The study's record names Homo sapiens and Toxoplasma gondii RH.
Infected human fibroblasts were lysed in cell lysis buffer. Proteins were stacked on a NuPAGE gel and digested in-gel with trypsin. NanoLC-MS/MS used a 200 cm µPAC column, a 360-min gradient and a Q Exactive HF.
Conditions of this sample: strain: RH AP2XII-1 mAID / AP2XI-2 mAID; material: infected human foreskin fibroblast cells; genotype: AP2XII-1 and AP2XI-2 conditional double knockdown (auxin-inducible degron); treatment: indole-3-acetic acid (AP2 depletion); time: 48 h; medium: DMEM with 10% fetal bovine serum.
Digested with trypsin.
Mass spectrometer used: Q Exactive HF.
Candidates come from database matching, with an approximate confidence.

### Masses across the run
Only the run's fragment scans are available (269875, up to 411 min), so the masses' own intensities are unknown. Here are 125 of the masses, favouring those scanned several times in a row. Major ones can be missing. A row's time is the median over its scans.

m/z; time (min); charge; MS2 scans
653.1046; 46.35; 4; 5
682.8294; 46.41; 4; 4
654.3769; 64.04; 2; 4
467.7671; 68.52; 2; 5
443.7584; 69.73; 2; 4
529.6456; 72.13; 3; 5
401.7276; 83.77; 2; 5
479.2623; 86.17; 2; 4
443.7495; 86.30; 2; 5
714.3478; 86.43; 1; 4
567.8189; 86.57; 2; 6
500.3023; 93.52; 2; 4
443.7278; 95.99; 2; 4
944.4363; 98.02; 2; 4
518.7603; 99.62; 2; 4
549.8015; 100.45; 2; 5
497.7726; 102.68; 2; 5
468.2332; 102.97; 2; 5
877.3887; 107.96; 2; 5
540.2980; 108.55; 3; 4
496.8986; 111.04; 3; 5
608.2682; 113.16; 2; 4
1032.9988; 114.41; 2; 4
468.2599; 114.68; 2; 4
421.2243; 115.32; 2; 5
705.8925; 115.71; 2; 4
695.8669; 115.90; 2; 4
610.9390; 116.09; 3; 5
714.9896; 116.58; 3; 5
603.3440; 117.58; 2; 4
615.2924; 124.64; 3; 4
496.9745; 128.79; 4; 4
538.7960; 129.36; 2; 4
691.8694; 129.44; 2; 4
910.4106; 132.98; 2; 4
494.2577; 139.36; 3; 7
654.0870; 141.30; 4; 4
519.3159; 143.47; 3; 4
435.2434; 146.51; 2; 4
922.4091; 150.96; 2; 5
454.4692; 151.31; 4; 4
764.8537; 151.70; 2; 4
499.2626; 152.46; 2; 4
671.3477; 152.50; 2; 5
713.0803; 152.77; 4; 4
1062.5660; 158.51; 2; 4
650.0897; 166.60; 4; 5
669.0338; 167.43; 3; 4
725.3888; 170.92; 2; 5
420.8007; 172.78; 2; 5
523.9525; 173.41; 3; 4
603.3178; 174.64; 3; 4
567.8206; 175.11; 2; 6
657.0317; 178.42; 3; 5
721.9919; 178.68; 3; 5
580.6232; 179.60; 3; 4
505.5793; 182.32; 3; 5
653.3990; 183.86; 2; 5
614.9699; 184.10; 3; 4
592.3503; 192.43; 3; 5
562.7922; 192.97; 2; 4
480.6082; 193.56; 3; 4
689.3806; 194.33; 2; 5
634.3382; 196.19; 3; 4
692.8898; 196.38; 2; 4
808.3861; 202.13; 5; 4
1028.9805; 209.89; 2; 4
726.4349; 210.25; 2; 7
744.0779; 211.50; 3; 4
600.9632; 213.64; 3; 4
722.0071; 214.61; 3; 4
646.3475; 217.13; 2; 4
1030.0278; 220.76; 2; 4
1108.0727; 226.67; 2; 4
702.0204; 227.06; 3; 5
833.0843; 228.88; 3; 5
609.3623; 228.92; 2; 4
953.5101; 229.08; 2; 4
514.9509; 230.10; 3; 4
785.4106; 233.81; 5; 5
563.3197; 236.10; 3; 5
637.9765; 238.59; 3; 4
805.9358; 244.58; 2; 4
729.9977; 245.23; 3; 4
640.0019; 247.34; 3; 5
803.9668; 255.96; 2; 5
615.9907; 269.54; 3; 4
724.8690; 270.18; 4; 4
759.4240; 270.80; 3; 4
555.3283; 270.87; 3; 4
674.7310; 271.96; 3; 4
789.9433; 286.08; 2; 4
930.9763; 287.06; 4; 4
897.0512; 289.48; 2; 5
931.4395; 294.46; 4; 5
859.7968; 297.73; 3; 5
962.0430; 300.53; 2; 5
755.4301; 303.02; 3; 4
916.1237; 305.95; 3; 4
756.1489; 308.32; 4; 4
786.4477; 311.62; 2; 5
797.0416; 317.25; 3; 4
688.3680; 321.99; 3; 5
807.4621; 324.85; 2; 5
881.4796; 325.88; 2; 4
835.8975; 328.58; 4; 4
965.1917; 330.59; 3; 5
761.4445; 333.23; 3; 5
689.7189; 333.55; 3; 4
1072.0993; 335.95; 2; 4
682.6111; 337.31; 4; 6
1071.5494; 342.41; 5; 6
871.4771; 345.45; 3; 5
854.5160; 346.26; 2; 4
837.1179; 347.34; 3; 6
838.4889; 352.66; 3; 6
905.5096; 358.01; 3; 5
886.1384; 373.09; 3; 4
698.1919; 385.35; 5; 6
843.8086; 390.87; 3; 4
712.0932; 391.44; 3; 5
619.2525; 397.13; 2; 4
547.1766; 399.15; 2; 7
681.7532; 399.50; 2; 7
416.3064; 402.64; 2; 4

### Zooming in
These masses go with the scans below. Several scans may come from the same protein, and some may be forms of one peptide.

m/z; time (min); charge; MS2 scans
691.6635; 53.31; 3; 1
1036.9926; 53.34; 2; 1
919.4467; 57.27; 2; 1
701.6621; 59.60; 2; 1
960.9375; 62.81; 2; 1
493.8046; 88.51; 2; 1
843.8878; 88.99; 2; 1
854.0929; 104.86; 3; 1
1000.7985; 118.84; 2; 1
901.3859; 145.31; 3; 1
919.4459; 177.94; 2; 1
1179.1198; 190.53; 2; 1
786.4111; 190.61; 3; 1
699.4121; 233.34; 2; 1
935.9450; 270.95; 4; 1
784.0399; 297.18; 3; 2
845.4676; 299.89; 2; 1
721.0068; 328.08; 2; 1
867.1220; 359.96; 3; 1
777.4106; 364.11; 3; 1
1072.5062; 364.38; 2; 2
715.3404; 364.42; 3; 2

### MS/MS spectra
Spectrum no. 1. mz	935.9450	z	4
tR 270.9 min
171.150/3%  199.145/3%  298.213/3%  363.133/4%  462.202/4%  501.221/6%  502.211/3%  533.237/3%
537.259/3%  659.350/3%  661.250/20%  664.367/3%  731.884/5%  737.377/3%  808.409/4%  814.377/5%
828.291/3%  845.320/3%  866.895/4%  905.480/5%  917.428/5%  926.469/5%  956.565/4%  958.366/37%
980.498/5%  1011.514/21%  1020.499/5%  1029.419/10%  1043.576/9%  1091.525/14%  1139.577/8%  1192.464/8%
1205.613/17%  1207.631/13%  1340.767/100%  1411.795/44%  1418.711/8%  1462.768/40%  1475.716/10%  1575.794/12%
Fragment matches: none made
Match: unassigned

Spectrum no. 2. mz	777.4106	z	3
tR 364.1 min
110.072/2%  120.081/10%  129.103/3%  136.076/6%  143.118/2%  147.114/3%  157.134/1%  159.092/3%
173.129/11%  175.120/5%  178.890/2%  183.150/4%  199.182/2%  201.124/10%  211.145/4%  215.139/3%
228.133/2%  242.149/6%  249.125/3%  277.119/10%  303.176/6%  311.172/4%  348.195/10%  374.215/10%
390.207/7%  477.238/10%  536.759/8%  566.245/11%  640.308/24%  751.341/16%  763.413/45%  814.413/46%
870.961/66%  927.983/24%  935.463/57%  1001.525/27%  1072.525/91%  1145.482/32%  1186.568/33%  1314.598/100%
Fragment matches:
mz,ion
110.072,H immonium
120.081,F immonium
173.129,a2
175.120,y1
201.124,b2
242.149,LQ internal
249.125,FE-28 internal
277.119,FE internal
303.176,y2
348.195,b3
374.215,y3
390.207,LFE internal
477.238,b4
536.759,y9^2
763.413,y6
814.413,y14^2
870.961,y15^2
935.463,y8
1072.525,y9
1186.568,y10
Match: SLFEILSLLQNHGDFLEAQR (99%)
Source protein: Phosphatidylinositol 3-and 4-kinase (BN1205_030100, V4ZB80, Toxoplasma gondii)

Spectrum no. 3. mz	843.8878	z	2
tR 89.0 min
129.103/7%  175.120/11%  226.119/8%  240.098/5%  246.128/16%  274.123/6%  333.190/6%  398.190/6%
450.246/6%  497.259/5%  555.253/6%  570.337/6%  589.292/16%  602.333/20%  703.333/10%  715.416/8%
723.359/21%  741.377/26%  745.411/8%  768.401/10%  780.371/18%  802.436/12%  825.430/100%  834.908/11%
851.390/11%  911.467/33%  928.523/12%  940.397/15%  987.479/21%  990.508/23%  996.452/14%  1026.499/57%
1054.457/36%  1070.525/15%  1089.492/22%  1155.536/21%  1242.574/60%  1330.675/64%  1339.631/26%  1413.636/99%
Fragment matches:
mz,ion
175.120,y1
246.128,a2
274.123,b2
450.246,y3
741.377,y5
911.467,y7
1026.499,y8
1155.536,y9
1242.574,y10
1413.636,y12
Match: C(cam)LGNSEDAVQYFQR (90%)
Source protein: Tetratricopeptide repeat protein 39C (TTC39C, Q8N584, Homo sapiens)

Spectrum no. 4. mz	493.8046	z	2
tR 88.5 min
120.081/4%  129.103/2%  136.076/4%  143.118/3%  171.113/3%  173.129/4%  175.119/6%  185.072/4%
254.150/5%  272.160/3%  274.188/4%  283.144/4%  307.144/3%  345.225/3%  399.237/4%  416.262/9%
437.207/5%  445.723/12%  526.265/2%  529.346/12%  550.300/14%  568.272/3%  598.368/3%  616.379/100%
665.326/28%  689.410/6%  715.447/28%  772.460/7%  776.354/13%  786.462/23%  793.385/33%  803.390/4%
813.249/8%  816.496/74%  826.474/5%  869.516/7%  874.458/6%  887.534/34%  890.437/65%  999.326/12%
Fragment matches:
mz,ion
143.118,a2
171.113,b2
175.119,y1
254.150,b3-18
272.160,b3
345.225,y3
399.237,y4-17
416.262,y4
529.346,y5
598.368,y6-18
616.379,y6
715.447,y7
816.496,y8
869.516,y9-18
887.534,y9
Match: VATVSLAGLR (99%)
Source protein: Putative SUMO activating enzyme (BN1205_009270, B9QHY6, Toxoplasma gondii)

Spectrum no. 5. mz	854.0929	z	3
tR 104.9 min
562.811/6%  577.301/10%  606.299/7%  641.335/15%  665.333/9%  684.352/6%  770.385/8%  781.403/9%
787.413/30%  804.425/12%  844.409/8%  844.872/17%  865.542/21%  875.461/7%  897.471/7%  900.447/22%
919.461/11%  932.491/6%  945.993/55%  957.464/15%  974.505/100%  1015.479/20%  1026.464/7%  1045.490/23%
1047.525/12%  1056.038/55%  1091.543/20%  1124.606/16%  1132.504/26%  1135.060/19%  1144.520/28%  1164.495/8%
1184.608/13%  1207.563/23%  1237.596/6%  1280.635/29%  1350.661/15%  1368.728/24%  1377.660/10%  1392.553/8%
Fragment matches:
mz,ion
562.811,y11^2
684.352,y14^2
865.542,y8
897.471,y19^2
945.993,y20^2
974.505,y21^2
1047.525,y22-17^2
1056.038,y22^2
1091.543,y23^2
1124.606,y11
1135.060,y24^2
1280.635,precursor^2
1350.661,y14-17
Match: SGFSAYGPGGAQLAGDSGDGALRPVPR (90%)
Source protein: CW-type zinc finger domain-containing protein (BN1205_051855, A0A0F7UPJ0, Toxoplasma gondii)

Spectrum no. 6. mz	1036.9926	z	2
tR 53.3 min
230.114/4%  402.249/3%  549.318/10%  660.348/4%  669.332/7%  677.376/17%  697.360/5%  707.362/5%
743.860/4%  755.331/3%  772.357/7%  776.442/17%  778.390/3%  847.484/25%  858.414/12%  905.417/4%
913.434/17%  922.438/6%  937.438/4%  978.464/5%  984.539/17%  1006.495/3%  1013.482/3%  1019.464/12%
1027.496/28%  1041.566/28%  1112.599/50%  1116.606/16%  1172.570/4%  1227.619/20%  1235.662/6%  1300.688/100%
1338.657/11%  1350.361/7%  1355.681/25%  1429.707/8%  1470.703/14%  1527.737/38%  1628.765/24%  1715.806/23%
Fragment matches:
mz,ion
230.114,b2
402.249,y3
549.318,y4
660.348,y5-17
669.332,y12-18^2
677.376,y5
776.442,y6
847.484,y7
858.414,y16^2
913.434,y17-18^2
922.438,y17^2
984.539,y8
1041.566,y9
1112.599,y10
1227.619,y11
1338.657,y12-17
1355.681,y12
1470.703,y13
1527.737,y14
1628.765,y15
1715.806,y16
Match: TQQSTGDQDAGHAVQFVQR (99%)
Source protein: Putative SUMO activating enzyme (BN1205_009270, B9QHY6, Toxoplasma gondii)

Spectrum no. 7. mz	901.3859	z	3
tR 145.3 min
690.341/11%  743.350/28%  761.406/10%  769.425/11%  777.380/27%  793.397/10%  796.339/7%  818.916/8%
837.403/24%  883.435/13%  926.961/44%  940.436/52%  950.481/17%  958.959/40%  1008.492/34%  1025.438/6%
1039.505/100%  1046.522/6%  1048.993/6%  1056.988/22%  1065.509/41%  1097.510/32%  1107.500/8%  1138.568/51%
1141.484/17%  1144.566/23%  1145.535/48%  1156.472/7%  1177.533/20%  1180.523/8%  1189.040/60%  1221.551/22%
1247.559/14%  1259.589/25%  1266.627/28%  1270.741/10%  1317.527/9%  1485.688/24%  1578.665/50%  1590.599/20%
Fragment matches: none made
Match: no confident match

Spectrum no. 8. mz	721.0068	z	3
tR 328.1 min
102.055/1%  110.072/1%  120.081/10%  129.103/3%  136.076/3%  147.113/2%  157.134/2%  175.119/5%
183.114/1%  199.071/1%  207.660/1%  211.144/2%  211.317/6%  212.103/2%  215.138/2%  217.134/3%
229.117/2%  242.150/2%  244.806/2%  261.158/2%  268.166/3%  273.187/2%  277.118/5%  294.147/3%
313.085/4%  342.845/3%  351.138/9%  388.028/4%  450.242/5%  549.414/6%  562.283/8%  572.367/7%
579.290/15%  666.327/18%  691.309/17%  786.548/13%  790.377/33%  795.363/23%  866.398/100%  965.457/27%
Fragment matches:
mz,ion
102.055,a1
120.081,F immonium
175.119,y1
229.117,EV internal
277.118,FE internal
450.242,y3
579.290,y4
666.327,y5
691.309,b6
790.377,b7
795.363,y6
866.398,y7
965.457,y8
Match: EM(ox)APFVVFEEVAESEFQR via the M+1 peak (95%)
Source protein: Putative SUMO activating enzyme (BN1205_009270, B9QHY6, Toxoplasma gondii)

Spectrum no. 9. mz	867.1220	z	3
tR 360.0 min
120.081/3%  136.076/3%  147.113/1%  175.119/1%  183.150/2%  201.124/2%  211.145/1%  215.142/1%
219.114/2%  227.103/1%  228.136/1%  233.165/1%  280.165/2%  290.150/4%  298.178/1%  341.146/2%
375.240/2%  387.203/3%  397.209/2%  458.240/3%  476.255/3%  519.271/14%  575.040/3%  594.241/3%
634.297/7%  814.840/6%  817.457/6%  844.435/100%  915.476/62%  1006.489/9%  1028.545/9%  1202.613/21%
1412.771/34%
Fragment matches:
mz,ion
120.081,F immonium
136.076,Y immonium
175.119,y1
183.150,PL-28 internal
201.124,IS internal
211.145,PL internal
219.114,b2
280.165,PLS-18 internal
290.150,b3
298.178,PLS internal
397.209,APLD internal
458.240,y8^2
519.271,y4
634.297,y5
844.435,y7
915.476,y8
1028.545,y9
1202.613,y11
1412.771,y13
Match: FAAISVASEFYPLSSLAPLDALC(cam)R via the M+1 peak (90%)
Source protein: Putative SUMO activating enzyme (BN1205_009270, B9QHY6, Toxoplasma gondii)

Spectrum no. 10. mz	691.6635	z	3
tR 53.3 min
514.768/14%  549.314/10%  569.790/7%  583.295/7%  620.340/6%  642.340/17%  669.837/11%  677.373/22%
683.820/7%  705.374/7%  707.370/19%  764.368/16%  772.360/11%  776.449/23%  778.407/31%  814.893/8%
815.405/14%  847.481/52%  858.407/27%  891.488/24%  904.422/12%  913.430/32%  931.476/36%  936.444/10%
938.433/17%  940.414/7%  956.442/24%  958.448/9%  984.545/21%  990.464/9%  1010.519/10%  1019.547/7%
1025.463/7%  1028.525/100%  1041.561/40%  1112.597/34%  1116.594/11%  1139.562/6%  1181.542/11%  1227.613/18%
Same neutral mass as scan 6, at another charge and at about the same time. Shared peaks include that scan's y5, y6, y7, y8, y9, y10, y11 and y16^2.
Fragment matches:
mz,ion
549.314,y4
669.837,y12-17^2
677.373,y5
764.368,y14^2
776.449,y6
814.893,y15^2
847.481,y7
858.407,y16^2
913.430,y17-18^2
984.545,y8
1041.561,y9
1112.597,y10
1227.613,y11
Match: TQQSTGDQDAGHAVQFVQR (99%)
Source protein: Putative SUMO activating enzyme (BN1205_009270, B9QHY6, Toxoplasma gondii)

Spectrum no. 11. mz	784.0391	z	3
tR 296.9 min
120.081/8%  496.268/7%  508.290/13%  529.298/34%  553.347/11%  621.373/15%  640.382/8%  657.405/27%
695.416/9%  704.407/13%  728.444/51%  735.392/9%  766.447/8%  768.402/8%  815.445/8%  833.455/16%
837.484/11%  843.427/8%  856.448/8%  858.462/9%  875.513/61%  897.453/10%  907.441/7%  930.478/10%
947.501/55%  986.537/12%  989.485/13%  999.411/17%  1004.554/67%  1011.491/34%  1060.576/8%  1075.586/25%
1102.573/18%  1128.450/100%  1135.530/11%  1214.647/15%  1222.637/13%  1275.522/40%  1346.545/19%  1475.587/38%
Fragment matches:
mz,ion
120.081,F immonium
529.298,y9-18^2
640.382,y5-17
657.405,y5
728.444,y6
875.513,y7
986.537,y8-18
999.411,b8
1004.554,y8
1075.586,y9
1128.450,b9
1275.522,b10
1346.545,b11
1475.587,b12
Match: YDIHPEDEEFAEFAQQLLR (90%)
Source protein: Putative SUMO activating enzyme (BN1205_009270, B9QHY6, Toxoplasma gondii)
Further peaks fit a co-eluting peptide: VFLENKEEIGKVDEILGPINEM(ox)LFSVR, 4+, precursor 784.42. Ions: y4 508.290, y5 621.373, y7 897.453, y8 1011.491, b9 1102.573

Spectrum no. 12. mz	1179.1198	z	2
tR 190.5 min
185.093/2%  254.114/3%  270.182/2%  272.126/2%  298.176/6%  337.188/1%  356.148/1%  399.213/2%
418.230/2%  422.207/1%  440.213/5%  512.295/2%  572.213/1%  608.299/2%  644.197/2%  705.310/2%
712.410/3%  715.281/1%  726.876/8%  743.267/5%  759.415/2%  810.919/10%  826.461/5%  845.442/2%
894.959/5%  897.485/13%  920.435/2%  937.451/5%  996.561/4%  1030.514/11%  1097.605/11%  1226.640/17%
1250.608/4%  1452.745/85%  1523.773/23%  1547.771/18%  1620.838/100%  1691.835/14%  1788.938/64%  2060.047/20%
Fragment matches:
mz,ion
185.093,b2
254.114,PSS-18 internal
270.182,a3
272.126,PSS internal
298.176,b3
337.188,PAPA internal
356.148,PEE internal
399.213,y3
440.213,PSSPA internal
512.295,y4
712.410,y6
726.876,y13^2
810.919,y15^2
826.461,y7
894.959,y17^2
897.485,y8
996.561,y9
1030.514,y20^2
1097.605,y10
1226.640,y11
1452.745,y13
1523.773,y14
1620.838,y15
1788.938,y17
2060.047,y20
Match: (ac)-AALPSSPAPAPEETVANSLLSHR (90%)
Source protein: Putative SUMO activating enzyme (BN1205_009270, B9QHY6, Toxoplasma gondii)

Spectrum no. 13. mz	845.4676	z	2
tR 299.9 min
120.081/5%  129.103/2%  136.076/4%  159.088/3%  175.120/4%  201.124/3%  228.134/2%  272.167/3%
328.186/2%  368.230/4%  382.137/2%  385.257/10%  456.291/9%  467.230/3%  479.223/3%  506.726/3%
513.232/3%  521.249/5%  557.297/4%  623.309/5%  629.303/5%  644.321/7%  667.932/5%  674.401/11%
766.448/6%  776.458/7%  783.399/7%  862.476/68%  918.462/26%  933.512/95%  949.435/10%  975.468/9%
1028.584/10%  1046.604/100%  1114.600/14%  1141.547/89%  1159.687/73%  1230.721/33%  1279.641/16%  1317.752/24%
Fragment matches:
mz,ion
120.081,F immonium
175.120,y1
201.124,LS internal
368.230,y3-17
385.257,y3
456.291,y4
513.232,b6-18
644.321,b7
674.401,y6
862.476,y8
933.512,y9
1028.584,y10-18
1046.604,y10
1159.687,y11
1230.721,y12
1317.752,y13
Match: GSDLSALLASTFAAPLR (99%)
Source protein: CW-type zinc finger domain-containing protein (BN1205_051855, A0A0F7UPJ0, Toxoplasma gondii)

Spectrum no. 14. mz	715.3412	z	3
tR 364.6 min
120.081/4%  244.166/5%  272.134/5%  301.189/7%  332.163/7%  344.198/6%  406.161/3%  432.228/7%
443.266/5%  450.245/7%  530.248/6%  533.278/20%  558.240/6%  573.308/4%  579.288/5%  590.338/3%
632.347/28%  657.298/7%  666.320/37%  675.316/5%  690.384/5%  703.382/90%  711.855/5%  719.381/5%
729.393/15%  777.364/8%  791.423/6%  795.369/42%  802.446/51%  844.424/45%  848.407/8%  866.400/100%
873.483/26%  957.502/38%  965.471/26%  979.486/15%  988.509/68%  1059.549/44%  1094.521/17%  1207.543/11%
Fragment matches:
mz,ion
120.081,F immonium
344.198,PFV internal
406.161,FEE internal
443.266,PFVV internal
450.245,y3
558.240,b5-18
579.288,y4
666.320,y5
675.316,b6
719.381,PFVVFE internal
795.369,y6
866.400,y7
965.471,y8
1094.521,y9
Match: EMAPFVVFEEVAESEFQR (90%)
Source protein: Putative SUMO activating enzyme (BN1205_009270, B9QHY6, Toxoplasma gondii)

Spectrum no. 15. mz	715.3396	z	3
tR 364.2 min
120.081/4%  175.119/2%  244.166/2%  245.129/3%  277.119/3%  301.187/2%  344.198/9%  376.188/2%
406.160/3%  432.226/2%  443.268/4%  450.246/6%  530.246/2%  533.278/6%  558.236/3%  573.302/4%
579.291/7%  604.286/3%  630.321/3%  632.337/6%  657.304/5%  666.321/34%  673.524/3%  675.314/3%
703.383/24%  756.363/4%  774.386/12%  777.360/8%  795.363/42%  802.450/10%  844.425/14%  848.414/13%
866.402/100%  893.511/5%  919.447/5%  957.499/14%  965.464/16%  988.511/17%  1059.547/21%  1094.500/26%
The same precursor as scan 14 and at about the same time. Shared peaks include that scan's b6, y3, y4, y5, y6, y7, y8 and y9.
Fragment matches:
mz,ion
120.081,F immonium
175.119,y1
245.129,PF internal
277.119,FE internal
344.198,PFV internal
376.188,VFE internal
406.160,FEE internal
443.268,PFVV internal
450.246,y3
558.236,b5-18
579.291,y4
657.304,b6-18
666.321,y5
675.314,b6
774.386,b7
777.360,y6-18
795.363,y6
866.402,y7
965.464,y8
1094.500,y9
Match: EMAPFVVFEEVAESEFQR (99%)
Source protein: Putative SUMO activating enzyme (BN1205_009270, B9QHY6, Toxoplasma gondii)

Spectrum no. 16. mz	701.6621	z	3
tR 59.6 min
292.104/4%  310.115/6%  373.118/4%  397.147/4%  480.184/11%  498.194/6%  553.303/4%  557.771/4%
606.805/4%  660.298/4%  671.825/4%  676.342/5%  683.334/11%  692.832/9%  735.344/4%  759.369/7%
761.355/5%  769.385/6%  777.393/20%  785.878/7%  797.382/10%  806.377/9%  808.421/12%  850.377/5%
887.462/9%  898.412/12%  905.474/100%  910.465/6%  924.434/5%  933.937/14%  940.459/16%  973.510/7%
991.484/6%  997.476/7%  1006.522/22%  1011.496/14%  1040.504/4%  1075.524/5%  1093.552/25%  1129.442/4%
Fragment matches:
mz,ion
797.382,y16^2
898.412,y18^2
933.937,y19^2
Match: SFASDAASSPRPFDSSSAASR via the M+2 peak (60%); or none of these (40%)
Source protein: Uncharacterized protein (TGRH88_009330, A0A7J6KFC0, Toxoplasma gondii), if the peptide is right

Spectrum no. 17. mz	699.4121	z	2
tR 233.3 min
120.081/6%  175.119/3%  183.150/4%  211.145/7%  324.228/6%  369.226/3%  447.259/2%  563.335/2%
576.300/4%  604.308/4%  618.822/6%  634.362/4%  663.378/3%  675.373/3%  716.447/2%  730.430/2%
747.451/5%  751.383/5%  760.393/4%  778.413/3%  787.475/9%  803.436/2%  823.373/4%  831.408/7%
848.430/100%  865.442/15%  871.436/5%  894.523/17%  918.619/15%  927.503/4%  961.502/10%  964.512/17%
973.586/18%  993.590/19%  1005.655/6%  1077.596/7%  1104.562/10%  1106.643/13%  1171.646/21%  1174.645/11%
Fragment matches:
mz,ion
120.081,F immonium
175.119,y1
183.150,LP-28 internal
211.145,LP internal
324.228,b3
604.308,y6
634.362,y12-17^2
751.383,y7
831.408,y8-17
848.430,y8
961.502,y9
1171.646,y11
Match: LLPLLPFPSSASR (95%)
Source protein: Uncharacterized protein (TGRH88_009330, A0A7J6KFC0, Toxoplasma gondii)
Further peaks fit a co-eluting peptide: VFSLSSDQEIVFLAYRPK, 3+, precursor 700.38. Ions: b4 447.259, y4 563.335, y6 747.451, y7 894.523, y8 993.590

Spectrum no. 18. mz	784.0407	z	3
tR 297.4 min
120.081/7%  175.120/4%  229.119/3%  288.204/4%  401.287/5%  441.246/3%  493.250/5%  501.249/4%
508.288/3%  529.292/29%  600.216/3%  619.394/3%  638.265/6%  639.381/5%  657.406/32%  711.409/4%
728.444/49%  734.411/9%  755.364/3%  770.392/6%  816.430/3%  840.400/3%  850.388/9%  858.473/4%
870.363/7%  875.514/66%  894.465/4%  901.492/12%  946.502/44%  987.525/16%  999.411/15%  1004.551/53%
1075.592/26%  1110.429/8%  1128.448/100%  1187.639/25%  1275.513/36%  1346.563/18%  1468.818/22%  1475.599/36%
Same precursor as scan 11. The peaks in common include that scan's b10, b11, b12, y5, y6, y7, y8 and y9.
Fragment matches:
mz,ion
120.081,F immonium
175.120,y1
229.119,DI internal
288.204,y2
401.287,y3
441.246,AQQL internal
529.292,y9-18^2
600.216,PEDEE internal
638.265,b10^2
657.406,y5
711.409,y6-17
728.444,y6
870.363,b7
875.514,y7
987.525,y8-17
999.411,b8
1004.551,y8
1075.592,y9
1110.429,b9-18
1128.448,b9
1275.513,b10
1346.563,b11
1475.599,b12
Match: YDIHPEDEEFAEFAQQLLR (99%)
Source protein: Putative SUMO activating enzyme (BN1205_009270, B9QHY6, Toxoplasma gondii)

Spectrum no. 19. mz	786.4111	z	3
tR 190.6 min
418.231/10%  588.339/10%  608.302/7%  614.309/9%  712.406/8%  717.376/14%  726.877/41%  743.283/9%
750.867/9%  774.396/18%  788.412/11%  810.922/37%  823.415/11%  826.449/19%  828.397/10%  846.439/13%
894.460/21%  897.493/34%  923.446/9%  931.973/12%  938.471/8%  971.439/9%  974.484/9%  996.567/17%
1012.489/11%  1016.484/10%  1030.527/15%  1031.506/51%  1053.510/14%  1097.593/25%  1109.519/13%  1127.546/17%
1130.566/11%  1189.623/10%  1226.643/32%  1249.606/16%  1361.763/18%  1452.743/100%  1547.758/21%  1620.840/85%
Same neutral mass as scan 12, at another charge and at about the same time. The peaks in common include that scan's y9, y10, y11, y13, y13^2, y15, y15^2 and y20^2.
Fragment matches:
mz,ion
712.406,y6
726.877,y13^2
810.922,y15^2
826.449,y7
846.439,y16^2
897.493,y8
938.471,y18^2
996.567,y9
1030.527,y20^2
1097.593,y10
1226.643,y11
1452.743,y13
1620.840,y15
Match: (ac)-AALPSSPAPAPEETVANSLLSHR (99%)
Source protein: Putative SUMO activating enzyme (BN1205_009270, B9QHY6, Toxoplasma gondii)

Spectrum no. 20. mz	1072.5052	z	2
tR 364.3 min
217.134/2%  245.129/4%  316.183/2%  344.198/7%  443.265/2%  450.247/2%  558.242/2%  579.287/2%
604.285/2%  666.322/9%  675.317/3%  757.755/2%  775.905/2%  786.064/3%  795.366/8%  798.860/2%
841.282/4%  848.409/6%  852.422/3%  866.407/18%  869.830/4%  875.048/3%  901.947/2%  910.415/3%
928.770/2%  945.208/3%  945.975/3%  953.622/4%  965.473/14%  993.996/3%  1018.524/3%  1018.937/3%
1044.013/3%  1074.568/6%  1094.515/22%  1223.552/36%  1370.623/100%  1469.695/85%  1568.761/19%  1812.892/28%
The same neutral mass as scan 15, at another charge and at about the same time. Recurring here: that scan's b6, y3, y4, y5, y6, y7, y8 and y9.
Fragment matches:
mz,ion
217.134,PF-28 internal
245.129,PF internal
344.198,PFV internal
443.265,PFVV internal
450.247,y3
558.242,b5-18
579.287,y4
666.322,y5
675.317,b6
795.366,y6
866.407,y7
965.473,y8
1094.515,y9
1223.552,y10
1370.623,y11
1469.695,y12
1568.761,y13
1812.892,y15
Match: EMAPFVVFEEVAESEFQR (99%)
Source protein: Putative SUMO activating enzyme (BN1205_009270, B9QHY6, Toxoplasma gondii)

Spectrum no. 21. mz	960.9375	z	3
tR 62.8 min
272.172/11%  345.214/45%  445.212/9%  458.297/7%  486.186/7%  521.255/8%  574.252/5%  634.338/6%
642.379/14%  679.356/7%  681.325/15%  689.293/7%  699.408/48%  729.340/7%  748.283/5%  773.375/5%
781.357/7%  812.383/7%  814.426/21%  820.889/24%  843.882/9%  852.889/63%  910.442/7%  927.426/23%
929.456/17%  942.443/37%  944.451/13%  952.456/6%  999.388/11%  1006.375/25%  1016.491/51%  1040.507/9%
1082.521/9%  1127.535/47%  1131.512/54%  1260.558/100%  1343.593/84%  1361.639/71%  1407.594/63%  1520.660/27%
Fragment matches: none made
Match: none found
Part of the spectrum fits: VDPSLM(ox)EDSDDGPSLPTK, 2+, precursor 959.93. Ions: y3 345.214, y4 458.297, y6 642.379, y7 699.408, y8 814.426, y9 929.456, y10 1016.491, y11 1131.512, y12 1260.558, y13 1407.594

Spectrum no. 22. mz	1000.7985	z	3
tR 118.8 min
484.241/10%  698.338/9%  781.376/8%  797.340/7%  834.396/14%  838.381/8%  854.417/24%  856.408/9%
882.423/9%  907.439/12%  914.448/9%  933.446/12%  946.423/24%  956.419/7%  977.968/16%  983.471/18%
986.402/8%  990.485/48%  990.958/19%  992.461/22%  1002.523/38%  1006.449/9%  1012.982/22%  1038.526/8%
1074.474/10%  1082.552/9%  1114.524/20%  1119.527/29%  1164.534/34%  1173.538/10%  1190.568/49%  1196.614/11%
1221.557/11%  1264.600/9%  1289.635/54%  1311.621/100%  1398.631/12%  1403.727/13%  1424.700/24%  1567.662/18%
Fragment matches:
mz,ion
834.396,y7
990.485,y9
1012.982,y19^2
1119.527,y10
1164.534,y22^2
1173.538,y11-17
1190.568,y11
1264.600,y24^2
1289.635,y12
Match: LTEESLTSDAANDNHIVAEGVSEESLNR (90%)
Source protein: Tetratricopeptide repeat protein 39C (TTC39C, Q8N584, Homo sapiens)

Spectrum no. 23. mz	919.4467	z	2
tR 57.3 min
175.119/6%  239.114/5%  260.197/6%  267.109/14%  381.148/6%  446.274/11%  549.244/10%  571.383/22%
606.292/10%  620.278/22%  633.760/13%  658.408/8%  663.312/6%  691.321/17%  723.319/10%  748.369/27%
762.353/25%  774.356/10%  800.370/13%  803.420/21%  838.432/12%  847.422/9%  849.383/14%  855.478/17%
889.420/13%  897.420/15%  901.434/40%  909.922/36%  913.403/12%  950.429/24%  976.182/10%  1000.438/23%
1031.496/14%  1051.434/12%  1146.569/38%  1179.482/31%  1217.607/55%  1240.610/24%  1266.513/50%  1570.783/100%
Fragment matches:
mz,ion
239.114,a2
260.197,y2
267.109,b2
381.148,b4
549.244,b6
571.383,y5
620.278,b7
633.760,b13^2
658.408,y6
691.321,b8
748.369,y15-18^2
762.353,b9
1051.434,b11
1146.569,y10
1179.482,b12
1217.607,y11
1266.513,b13
1570.783,y16
Match: HEGGPAAAAC(cam)EQSPTLLK via the M+1 peak (99%)
Source protein: Putative SUMO activating enzyme (BN1205_009270, B9QHY6, Toxoplasma gondii)

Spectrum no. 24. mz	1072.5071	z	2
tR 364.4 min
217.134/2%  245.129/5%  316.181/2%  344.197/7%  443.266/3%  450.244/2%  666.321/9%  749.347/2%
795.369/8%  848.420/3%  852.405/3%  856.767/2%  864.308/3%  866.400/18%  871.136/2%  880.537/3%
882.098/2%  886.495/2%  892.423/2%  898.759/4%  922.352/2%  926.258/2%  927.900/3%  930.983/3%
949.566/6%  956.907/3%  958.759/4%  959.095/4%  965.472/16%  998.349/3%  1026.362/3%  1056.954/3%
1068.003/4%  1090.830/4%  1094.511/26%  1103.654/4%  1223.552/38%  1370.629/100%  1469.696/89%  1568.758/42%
Same neutral mass as scan 14, at another charge and at about the same time. The peaks in common include scan 14's y3, y5, y6, y7, y8 and y9.
Fragment matches:
mz,ion
217.134,PF-28 internal
245.129,PF internal
344.197,PFV internal
443.266,PFVV internal
450.244,y3
666.321,y5
795.369,y6
866.400,y7
965.472,y8
1094.511,y9
1223.552,y10
1370.629,y11
1469.696,y12
1568.758,y13
Match: EMAPFVVFEEVAESEFQR (99%)
Source protein: Putative SUMO activating enzyme (BN1205_009270, B9QHY6, Toxoplasma gondii)

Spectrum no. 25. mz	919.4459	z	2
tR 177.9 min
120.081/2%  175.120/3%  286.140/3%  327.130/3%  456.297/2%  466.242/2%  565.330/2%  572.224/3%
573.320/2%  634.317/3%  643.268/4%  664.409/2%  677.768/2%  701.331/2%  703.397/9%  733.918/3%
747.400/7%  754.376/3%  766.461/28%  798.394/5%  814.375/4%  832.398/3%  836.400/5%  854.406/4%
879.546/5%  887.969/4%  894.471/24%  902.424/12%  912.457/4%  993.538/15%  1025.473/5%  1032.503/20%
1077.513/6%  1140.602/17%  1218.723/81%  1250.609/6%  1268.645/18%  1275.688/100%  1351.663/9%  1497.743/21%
Fragment matches:
mz,ion
120.081,F immonium
175.120,y1
327.130,DPGG internal
634.317,y6
747.400,y7
894.471,y8
993.538,y9
1140.602,y10
1497.743,y15
Match: GADPGGDGAFVFLSTEAAR (90%)
Source protein: CW-type zinc finger domain-containing protein (BN1205_051855, A0A0F7UPJ0, Toxoplasma gondii)

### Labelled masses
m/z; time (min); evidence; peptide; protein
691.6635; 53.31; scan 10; TQQSTGDQDAGHAVQFVQR; Putative SUMO activating enzyme (B9QHY6)
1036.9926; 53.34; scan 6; TQQSTGDQDAGHAVQFVQR; Putative SUMO activating enzyme (B9QHY6)
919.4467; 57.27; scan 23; HEGGPAAAAC(cam)EQSPTLLK via the M+1 peak; Putative SUMO activating enzyme (B9QHY6)
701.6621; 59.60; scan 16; SFASDAASSPRPFDSSSAASR via the M+2 peak (uncertain); Uncharacterized protein (A0A7J6KFC0), if the peptide is right
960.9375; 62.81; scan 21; unlabelled; -
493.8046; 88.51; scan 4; VATVSLAGLR; Putative SUMO activating enzyme (B9QHY6)
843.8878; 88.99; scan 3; C(cam)LGNSEDAVQYFQR; TTC39C
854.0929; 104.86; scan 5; SGFSAYGPGGAQLAGDSGDGALRPVPR; CW-type zinc finger domain-containing protein (A0A0F7UPJ0)
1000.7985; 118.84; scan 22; LTEESLTSDAANDNHIVAEGVSEESLNR; TTC39C
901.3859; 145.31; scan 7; unlabelled; -
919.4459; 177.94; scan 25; GADPGGDGAFVFLSTEAAR; CW-type zinc finger domain-containing protein (A0A0F7UPJ0)
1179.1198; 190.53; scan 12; (ac)-AALPSSPAPAPEETVANSLLSHR; Putative SUMO activating enzyme (B9QHY6)
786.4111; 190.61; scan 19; (ac)-AALPSSPAPAPEETVANSLLSHR; Putative SUMO activating enzyme (B9QHY6)
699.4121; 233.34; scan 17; LLPLLPFPSSASR; Uncharacterized protein (A0A7J6KFC0)
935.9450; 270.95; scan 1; unlabelled; -
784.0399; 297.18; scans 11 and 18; YDIHPEDEEFAEFAQQLLR; Putative SUMO activating enzyme (B9QHY6)
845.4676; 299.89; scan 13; GSDLSALLASTFAAPLR; CW-type zinc finger domain-containing protein (A0A0F7UPJ0)
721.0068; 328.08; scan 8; EM(ox)APFVVFEEVAESEFQR via the M+1 peak; Putative SUMO activating enzyme (B9QHY6)
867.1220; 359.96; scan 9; FAAISVASEFYPLSSLAPLDALC(cam)R via the M+1 peak; Putative SUMO activating enzyme (B9QHY6)
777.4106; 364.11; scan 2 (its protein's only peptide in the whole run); SLFEILSLLQNHGDFLEAQR; Phosphatidylinositol 3-and 4-kinase (V4ZB80) (rests on one peptide)
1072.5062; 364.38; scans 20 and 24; EMAPFVVFEEVAESEFQR; Putative SUMO activating enzyme (B9QHY6)
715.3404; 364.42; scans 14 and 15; EMAPFVVFEEVAESEFQR; Putative SUMO activating enzyme (B9QHY6)

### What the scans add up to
- Scans 3 and 22: 2 peptides of Tetratricopeptide repeat protein 39C (TTC39C, Q8N584, Homo sapiens). These scans cover residues 187-214 and 497-510 of its 583 residues.
- Scans 4, 6, 8, 9, 10, 11, 12, 14, 15, 18, 19, 20, 23 and 24: 7 peptides of Putative SUMO activating enzyme (BN1205_009270, B9QHY6, Toxoplasma gondii). These scans cover residues 2-24, 97-124, 138-180 and 301-337 of its 405 residues.
- Scans 5, 13 and 25: 3 peptides of CW-type zinc finger domain-containing protein (BN1205_051855, A0A0F7UPJ0, Toxoplasma gondii). These scans cover residues 409-425, 2175-2193 and 2713-2739 of its 2831 residues.